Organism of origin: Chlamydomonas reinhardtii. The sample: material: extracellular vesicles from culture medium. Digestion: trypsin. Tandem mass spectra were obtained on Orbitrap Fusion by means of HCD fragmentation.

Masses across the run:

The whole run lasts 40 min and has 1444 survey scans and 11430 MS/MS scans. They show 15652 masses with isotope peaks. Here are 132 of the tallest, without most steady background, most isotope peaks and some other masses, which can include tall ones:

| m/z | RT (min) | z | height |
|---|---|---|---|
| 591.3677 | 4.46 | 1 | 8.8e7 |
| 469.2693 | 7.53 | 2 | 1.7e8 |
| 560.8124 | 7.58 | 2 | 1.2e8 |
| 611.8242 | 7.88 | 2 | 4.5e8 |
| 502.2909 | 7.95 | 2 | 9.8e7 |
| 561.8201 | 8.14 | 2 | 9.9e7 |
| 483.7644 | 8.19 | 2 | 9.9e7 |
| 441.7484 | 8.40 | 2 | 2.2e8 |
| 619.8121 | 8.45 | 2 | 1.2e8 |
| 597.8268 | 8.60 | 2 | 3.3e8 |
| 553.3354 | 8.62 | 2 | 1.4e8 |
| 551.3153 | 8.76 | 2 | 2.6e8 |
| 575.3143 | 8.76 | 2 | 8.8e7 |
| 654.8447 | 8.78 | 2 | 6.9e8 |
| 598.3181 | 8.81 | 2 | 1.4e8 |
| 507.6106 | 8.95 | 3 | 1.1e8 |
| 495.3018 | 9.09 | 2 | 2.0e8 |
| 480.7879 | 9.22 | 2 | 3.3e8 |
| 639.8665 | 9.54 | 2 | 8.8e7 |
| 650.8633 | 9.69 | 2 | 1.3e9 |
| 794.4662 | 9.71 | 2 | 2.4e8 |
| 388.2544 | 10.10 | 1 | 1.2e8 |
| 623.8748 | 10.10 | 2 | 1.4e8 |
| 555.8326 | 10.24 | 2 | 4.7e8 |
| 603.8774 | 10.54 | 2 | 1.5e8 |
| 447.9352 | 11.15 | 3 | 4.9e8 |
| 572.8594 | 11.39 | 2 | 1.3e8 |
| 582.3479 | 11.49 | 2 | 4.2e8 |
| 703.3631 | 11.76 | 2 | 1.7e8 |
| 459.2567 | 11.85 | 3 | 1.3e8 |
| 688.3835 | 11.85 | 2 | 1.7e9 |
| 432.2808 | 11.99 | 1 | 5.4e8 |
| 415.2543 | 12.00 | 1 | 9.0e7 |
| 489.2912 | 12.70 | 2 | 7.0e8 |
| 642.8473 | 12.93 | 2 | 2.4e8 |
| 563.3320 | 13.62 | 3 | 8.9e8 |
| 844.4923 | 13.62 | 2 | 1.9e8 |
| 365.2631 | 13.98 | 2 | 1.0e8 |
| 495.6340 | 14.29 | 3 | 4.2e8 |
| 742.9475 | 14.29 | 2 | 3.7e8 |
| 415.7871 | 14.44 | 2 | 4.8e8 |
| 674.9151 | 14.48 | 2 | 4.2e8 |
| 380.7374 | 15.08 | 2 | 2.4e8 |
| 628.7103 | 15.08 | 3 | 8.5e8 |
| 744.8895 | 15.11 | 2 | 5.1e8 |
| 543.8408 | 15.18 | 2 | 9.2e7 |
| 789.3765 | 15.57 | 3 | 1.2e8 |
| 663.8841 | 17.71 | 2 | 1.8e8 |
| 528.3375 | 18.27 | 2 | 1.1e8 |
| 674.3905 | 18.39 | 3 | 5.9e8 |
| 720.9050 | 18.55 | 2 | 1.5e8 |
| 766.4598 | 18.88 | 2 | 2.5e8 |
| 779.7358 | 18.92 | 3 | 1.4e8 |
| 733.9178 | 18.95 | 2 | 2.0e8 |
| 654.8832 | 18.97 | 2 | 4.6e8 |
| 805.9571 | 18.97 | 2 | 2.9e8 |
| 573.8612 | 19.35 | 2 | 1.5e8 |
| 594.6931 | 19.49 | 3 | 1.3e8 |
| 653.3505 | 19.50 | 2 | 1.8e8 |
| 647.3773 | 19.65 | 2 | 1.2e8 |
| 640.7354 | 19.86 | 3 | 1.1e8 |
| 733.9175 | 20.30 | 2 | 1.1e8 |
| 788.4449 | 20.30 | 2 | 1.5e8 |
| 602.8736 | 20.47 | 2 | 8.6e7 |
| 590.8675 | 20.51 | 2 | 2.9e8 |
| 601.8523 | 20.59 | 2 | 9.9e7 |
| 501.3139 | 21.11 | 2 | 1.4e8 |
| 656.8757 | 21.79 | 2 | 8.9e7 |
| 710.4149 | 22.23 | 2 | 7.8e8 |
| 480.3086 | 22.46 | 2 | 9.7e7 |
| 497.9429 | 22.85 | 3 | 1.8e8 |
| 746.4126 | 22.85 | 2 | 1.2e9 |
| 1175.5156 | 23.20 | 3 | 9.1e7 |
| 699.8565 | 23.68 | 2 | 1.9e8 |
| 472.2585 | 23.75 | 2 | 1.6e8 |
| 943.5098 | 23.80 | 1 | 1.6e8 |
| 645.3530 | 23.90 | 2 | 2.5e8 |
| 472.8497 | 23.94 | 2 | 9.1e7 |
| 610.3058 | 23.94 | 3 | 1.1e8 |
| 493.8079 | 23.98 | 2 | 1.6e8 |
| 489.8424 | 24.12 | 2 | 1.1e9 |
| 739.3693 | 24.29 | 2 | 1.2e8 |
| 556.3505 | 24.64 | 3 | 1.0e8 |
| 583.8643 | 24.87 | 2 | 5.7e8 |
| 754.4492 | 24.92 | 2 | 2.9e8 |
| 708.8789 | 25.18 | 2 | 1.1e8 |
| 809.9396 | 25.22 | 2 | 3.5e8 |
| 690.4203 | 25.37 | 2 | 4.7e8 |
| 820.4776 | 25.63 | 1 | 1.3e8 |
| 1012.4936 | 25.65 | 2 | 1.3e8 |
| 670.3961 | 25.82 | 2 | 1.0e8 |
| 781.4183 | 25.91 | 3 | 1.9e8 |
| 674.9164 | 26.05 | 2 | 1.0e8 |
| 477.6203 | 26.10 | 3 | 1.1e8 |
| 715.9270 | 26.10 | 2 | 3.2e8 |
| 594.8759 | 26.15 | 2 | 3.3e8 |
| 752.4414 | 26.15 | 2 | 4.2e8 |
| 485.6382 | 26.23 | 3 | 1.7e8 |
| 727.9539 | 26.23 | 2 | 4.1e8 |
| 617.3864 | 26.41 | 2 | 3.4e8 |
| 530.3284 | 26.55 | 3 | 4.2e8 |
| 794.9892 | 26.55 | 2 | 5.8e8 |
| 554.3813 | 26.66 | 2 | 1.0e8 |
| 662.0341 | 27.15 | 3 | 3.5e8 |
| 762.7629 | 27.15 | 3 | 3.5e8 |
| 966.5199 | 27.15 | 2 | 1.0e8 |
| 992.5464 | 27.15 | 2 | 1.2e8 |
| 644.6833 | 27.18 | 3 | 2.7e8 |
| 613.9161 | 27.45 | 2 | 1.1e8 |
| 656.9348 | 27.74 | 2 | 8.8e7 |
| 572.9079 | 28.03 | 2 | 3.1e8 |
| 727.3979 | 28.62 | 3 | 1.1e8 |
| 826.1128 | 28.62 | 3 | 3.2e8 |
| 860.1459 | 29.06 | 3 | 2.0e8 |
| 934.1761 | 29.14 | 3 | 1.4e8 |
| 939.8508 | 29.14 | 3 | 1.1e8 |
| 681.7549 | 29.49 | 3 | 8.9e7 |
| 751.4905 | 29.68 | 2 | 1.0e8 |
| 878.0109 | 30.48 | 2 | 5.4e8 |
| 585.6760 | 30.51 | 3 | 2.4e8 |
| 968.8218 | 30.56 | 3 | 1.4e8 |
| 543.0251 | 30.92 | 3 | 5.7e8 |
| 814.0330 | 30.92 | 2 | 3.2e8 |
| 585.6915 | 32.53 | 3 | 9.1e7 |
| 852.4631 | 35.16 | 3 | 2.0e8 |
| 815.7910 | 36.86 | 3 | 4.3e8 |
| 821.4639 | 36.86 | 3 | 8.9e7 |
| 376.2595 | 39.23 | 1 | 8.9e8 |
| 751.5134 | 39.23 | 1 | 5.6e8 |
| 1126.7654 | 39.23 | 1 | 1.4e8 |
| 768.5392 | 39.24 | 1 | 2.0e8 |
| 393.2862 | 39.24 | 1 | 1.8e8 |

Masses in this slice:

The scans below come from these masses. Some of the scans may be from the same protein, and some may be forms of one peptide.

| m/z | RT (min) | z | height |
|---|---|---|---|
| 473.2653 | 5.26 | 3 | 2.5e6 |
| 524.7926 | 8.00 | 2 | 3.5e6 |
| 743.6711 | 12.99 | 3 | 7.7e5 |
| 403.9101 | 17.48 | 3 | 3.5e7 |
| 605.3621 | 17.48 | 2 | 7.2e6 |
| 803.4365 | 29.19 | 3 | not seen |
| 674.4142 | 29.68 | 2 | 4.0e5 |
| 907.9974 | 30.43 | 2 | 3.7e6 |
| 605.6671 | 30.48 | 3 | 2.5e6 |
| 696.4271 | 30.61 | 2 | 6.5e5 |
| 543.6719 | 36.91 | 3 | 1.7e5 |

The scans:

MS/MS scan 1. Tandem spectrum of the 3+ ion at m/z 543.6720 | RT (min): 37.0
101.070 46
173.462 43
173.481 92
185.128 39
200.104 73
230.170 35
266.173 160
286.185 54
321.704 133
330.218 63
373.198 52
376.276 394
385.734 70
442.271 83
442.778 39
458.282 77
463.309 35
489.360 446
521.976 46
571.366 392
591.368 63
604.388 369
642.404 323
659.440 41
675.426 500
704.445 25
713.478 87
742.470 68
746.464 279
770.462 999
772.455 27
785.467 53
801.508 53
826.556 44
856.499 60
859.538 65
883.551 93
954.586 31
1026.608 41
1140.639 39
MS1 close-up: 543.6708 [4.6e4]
Peak assignments: 376.28 y1, 489.36 y2, 604.39 y3, 675.43 y4, 746.46 y5, 859.54 y6, 458.28 b2, 571.37 b3, 642.40 b4, 770.46 b5, 883.55 b6, 954.59 b7, 1140.64 b9, 742.47 a5, 185.13 int LA, 200.10 int AQ, 101.07 immonium Q, 230.17 whole tag
Candidates, best first: {"(tmt)-DLLAQLAADIK(tmt)": "near certain"}

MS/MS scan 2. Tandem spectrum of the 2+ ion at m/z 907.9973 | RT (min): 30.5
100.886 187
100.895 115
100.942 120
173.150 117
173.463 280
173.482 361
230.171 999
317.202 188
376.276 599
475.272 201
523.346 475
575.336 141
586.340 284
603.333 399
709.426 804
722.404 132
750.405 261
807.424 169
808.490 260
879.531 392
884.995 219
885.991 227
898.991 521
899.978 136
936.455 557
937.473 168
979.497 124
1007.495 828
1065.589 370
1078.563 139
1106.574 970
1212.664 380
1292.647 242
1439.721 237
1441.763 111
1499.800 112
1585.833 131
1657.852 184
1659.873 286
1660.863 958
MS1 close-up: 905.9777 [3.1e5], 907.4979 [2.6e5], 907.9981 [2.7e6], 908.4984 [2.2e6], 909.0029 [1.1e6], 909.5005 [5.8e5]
Peak assignments: 376.28 y1, 523.35 y2, 709.43 y3, 808.49 y4, 879.53 y5, 1065.59 y7, 1212.66 y8, 1441.76 y10, 317.20 b1, 475.27 b3, 603.33 b4, 750.41 b5, 807.42 b6, 936.46 b7, 1007.50 b8, 1106.57 b9, 1292.65 b10, 1439.72 b11, 575.34 a4, 722.40 a5, 898.99 precursor-H2O^2+, 230.17 whole tag
Candidates, best first: {"(tmt)-SGTQFGEAVWFK(tmt)": "near certain"}

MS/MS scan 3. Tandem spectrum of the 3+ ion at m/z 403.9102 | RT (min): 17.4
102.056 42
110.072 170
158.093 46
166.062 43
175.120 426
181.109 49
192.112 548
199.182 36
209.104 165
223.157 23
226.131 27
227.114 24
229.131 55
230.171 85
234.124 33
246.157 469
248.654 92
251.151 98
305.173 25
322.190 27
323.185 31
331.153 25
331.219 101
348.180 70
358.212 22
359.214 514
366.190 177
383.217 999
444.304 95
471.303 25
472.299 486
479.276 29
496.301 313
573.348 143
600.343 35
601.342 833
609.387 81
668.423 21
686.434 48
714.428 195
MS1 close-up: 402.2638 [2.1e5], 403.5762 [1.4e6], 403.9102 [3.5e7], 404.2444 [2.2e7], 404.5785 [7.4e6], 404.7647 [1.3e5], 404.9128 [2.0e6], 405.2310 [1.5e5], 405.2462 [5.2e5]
Peak assignments: 175.12 y1, 246.16 y2, 383.22 y3, 192.11 y3^2+, 496.30 y4, 248.65 y4^2+, 609.39 y5, 359.21 b1, 472.30 b2, 601.34 b3, 714.43 b4, 158.09 y1-NH3, 229.13 y2-NH3, 366.19 y3-NH3, 479.28 y4-NH3, 331.22 a1, 444.30 a2, 573.35 a3, 686.43 a4, 181.11 int HA-CO, 209.10 int HA, 223.16 int IH-CO, 251.15 int IH, 322.19 int IHA, 102.06 immonium E, 110.07 immonium H, 230.17 whole tag
Candidates, best first: {"(tmt)-ELELIHAR": "near certain"}

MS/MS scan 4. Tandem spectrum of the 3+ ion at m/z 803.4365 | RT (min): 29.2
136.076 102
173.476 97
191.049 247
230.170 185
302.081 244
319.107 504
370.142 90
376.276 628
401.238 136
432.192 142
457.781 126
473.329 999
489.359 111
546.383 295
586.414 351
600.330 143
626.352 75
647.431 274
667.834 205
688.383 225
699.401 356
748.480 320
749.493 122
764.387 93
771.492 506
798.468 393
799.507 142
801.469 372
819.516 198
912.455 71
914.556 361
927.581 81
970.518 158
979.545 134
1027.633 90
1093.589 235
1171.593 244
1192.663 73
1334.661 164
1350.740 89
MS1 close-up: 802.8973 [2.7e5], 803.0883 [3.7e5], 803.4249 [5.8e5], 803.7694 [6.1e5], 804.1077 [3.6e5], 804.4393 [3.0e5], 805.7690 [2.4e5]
Peak assignments: 376.28 y1, 473.33 y2, 586.41 y3, 927.58 y6, 600.33 b4, 699.40 b5, 798.47 b6, 970.52 b8, 1171.59 b10, 1334.66 b11, 136.08 immonium Y, 230.17 whole tag
Candidates, best first: {"(tmt)-QAGNVVGDSNYFQNVLPK(tmt)": "near certain"}

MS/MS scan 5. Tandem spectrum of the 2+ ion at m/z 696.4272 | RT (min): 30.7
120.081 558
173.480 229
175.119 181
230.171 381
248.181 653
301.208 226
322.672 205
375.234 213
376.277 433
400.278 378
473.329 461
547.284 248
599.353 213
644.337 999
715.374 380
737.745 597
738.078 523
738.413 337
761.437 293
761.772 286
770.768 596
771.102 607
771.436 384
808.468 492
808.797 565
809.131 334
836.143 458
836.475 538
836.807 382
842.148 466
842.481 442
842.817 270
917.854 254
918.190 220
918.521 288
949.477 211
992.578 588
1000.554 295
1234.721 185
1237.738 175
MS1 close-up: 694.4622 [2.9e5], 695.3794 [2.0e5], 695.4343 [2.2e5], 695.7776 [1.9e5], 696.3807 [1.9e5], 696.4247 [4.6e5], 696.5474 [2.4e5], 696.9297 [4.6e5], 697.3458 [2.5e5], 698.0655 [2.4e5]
Peak assignments: 376.28 y1, 992.58 y6, 301.21 b1, 400.28 b2, 120.08 immonium F, 230.17 whole tag
Candidates, best first: {"(tmt)-AVPSWFVK(tmt)": "very likely"}

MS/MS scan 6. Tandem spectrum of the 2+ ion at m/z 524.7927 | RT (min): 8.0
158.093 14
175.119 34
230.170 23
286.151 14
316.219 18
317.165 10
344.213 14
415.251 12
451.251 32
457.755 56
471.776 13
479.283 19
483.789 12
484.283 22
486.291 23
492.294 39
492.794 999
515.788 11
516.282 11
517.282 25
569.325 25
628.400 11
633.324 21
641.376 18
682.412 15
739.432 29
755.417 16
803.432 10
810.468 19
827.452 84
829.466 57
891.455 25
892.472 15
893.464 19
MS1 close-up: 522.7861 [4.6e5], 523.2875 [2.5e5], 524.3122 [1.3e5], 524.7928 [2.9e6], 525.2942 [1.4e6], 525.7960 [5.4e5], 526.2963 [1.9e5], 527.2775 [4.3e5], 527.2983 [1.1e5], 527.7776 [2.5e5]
Peak assignments: 175.12 y1, 344.21 b1, 415.25 b2, 486.29 b3, 633.32 b4, 803.43 b6, 158.09 y1-NH3, 286.15 y3-NH3, 641.38 y7-CH4SO, 569.33 b4-CH4SO, 682.41 b5-CH4SO, 739.43 b6-CH4SO, 810.47 b7-CH4SO, 316.22 a1, 492.79 precursor-CH4SO^2+, 515.79 precursor-H2O^2+, 516.28 precursor-NH3^2+, 230.17 whole tag
Candidates, best first: {"(tmt)-NAAM(ox)LGAR": "very likely"}

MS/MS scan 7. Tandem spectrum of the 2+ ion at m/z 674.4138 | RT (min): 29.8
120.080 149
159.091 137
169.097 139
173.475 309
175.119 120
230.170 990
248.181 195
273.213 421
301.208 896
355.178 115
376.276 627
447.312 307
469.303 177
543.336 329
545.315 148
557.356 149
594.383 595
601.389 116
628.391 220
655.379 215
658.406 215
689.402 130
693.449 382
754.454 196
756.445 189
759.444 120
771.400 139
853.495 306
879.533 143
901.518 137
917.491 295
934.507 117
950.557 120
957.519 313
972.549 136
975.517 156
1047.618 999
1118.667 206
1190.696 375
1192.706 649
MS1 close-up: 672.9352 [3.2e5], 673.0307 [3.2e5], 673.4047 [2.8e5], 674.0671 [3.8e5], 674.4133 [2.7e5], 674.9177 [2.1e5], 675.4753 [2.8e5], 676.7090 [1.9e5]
Peak assignments: 376.28 y1, 447.31 y2, 594.38 y3, 693.45 y4, 879.53 y5, 950.56 y6, 1047.62 y7, 301.21 b1, 469.30 b3, 655.38 b4, 754.45 b5, 901.52 b6, 972.55 b7, 273.21 a1, 169.10 int PA, 355.18 int PAW, 120.08 immonium F, 159.09 immonium W, 230.17 whole tag
Candidates, best first: {"(tmt)-APAWVFAK(tmt)": "near certain"}

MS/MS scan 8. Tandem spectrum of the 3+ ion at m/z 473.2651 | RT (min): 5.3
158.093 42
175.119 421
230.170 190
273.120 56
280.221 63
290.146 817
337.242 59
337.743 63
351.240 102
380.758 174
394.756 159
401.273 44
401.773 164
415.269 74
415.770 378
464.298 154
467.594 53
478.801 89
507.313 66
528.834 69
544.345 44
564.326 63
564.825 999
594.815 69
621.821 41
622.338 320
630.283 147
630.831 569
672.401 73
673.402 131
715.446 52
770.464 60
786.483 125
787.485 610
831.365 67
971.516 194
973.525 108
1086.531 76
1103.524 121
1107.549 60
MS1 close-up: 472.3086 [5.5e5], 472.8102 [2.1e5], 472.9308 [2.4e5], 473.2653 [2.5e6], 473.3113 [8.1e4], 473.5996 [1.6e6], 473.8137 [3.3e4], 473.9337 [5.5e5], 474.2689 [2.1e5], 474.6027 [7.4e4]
Peak assignments: 175.12 y1, 290.15 y2, 630.28 y6, 831.37 y8, 351.24 b2^2+, 394.76 b3^2+, 478.80 b5^2+, 507.31 b6^2+, 564.83 b7^2+, 622.34 b8^2+, 158.09 y1-NH3, 273.12 y2-NH3, 467.59 precursor-NH3^3+, 230.17 whole tag
Candidates, best first: {"(tmt)-K(tmt)NSPAGDDR": "near certain"}

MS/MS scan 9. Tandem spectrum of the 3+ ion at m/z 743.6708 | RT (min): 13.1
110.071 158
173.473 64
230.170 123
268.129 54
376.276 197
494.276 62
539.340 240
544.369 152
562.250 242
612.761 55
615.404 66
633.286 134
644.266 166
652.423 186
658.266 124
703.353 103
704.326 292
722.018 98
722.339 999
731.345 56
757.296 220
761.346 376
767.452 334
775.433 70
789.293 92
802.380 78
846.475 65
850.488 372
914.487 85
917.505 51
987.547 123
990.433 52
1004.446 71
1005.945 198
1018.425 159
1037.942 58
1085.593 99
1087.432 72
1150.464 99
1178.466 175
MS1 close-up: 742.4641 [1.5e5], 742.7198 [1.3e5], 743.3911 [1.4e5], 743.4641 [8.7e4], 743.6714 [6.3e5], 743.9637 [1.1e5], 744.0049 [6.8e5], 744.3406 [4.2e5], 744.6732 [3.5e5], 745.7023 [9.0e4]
Peak assignments: 376.28 y1, 539.34 y2, 652.42 y3, 767.45 y4, 914.49 y5, 562.25 b3, 633.29 b4, 704.33 b5, 761.35 b6, 1018.43 b8, 1178.47 b9, 658.27 b10^2+, 789.29 b12^2+, 850.49 y5-CH4SO, 987.55 y6-CH4SO, 990.43 a8, 1150.46 a9, 722.34 precursor-CH4SO^3+, 110.07 immonium H, 230.17 whole tag
Candidates, best first: {"(tmt)-GC(cam)DAAGPC(cam)C(cam)HM(ox)DLYK(tmt)": "near certain"}

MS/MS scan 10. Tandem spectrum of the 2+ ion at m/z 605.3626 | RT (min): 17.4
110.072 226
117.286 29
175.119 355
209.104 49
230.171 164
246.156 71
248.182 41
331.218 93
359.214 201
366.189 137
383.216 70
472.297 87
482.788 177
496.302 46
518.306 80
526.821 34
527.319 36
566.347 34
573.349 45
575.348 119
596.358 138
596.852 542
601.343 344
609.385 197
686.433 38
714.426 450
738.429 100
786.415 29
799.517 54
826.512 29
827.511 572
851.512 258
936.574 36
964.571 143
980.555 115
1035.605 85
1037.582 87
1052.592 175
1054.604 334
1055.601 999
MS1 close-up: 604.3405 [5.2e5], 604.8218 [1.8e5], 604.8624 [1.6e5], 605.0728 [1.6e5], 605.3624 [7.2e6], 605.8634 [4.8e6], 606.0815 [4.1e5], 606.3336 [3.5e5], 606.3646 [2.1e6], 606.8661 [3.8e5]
The same neutral mass as scan 3, at another charge and at about the same time. Shared peaks include that scan's b2, b3, b4, y1, y2, y3, y4 and y5.
Peak assignments: 175.12 y1, 246.16 y2, 383.22 y3, 496.30 y4, 609.39 y5, 738.43 y6, 851.51 y7, 359.21 b1, 472.30 b2, 601.34 b3, 714.43 b4, 827.51 b5, 964.57 b6, 482.79 b6^2+, 1035.61 b7, 518.31 b7^2+, 366.19 y3-NH3, 331.22 a1, 573.35 a3, 686.43 a4, 799.52 a5, 936.57 a6, 596.36 precursor-H2O^2+, 596.85 precursor-NH3^2+, 209.10 int HA, 110.07 immonium H, 230.17 whole tag
Candidates, best first: {"(tmt)-ELELIHAR": "near certain"}

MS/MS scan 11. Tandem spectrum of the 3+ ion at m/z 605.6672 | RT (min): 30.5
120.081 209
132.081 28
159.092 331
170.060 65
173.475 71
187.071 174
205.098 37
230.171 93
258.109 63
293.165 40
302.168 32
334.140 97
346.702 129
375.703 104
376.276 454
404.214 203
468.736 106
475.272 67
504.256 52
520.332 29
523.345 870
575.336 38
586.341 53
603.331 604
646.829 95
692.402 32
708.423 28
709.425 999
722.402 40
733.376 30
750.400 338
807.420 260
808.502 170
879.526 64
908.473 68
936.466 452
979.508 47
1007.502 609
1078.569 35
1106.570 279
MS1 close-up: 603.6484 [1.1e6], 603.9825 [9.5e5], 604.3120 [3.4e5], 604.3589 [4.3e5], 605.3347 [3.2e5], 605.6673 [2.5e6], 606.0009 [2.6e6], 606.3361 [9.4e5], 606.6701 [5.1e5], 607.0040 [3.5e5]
Same neutral mass as scan 2, in a different charge state and at about the same time. Recurring here: scan 2's b6, b7, b8, b9, y1, y2, y3 and y5.
Peak assignments: 376.28 y1, 523.35 y2, 709.43 y3, 879.53 y5, 475.27 b3, 603.33 b4, 750.40 b5, 807.42 b6, 936.47 b7, 1007.50 b8, 1106.57 b9, 692.40 y3-NH3, 346.70 y3-NH3^2+, 733.38 b5-NH3, 575.34 a4, 722.40 a5, 908.47 a7, 979.51 a8, 1078.57 a9, 187.07 int GE, 205.10 int FG, 258.11 int GEA, 334.14 int FGE, 120.08 immonium F, 159.09 immonium W, 230.17 whole tag
Candidates, best first: {"(tmt)-SGTQFGEAVWFK(tmt)": "near certain"}

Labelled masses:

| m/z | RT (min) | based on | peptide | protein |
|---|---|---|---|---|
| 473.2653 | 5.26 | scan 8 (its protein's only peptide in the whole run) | (tmt)-K(tmt)NSPAGDDR | Uncharacterized protein (A8HYQ6) (rests on one peptide) |
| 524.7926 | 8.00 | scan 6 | (tmt)-NAAM(ox)LGAR | - |
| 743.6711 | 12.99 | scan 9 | (tmt)-GC(cam)DAAGPC(cam)C(cam)HM(ox)DLYK(tmt) | Pherophorin domain-containing protein (A0A2K3E7T6) |
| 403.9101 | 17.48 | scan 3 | (tmt)-ELELIHAR | cabII-1 |
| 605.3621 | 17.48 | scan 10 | (tmt)-ELELIHAR | cabII-1 |
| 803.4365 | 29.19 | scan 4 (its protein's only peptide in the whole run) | (tmt)-QAGNVVGDSNYFQNVLPK(tmt) | SCP domain-containing protein (A0A2K3DP73) (rests on one peptide) |
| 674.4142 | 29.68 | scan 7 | (tmt)-APAWVFAK(tmt) | Glycoside hydrolase family 42 N-terminal domain-containing protein (A0A2K3E3G4) |
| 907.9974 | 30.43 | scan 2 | (tmt)-SGTQFGEAVWFK(tmt) | a variant or close relative of cabII-1 |
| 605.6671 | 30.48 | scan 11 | (tmt)-SGTQFGEAVWFK(tmt) | a variant or close relative of cabII-1 |
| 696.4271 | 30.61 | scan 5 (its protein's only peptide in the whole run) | (tmt)-AVPSWFVK(tmt) | isoleucine--tRNA ligase (A8J9F3) (rests on one peptide) |
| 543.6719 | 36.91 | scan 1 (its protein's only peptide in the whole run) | (tmt)-DLLAQLAADIK(tmt) | Plastid lipid-associated protein/fibrillin conserved domain-containing protein (A0A2K3DJF7) (rests on one peptide) |

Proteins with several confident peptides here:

- Scans 2, 3, 10 and 11: 2 peptides of Chlorophyll a-b binding protein of LHCII type I, chloroplastic (cabII-1, P14273) or of its close relatives.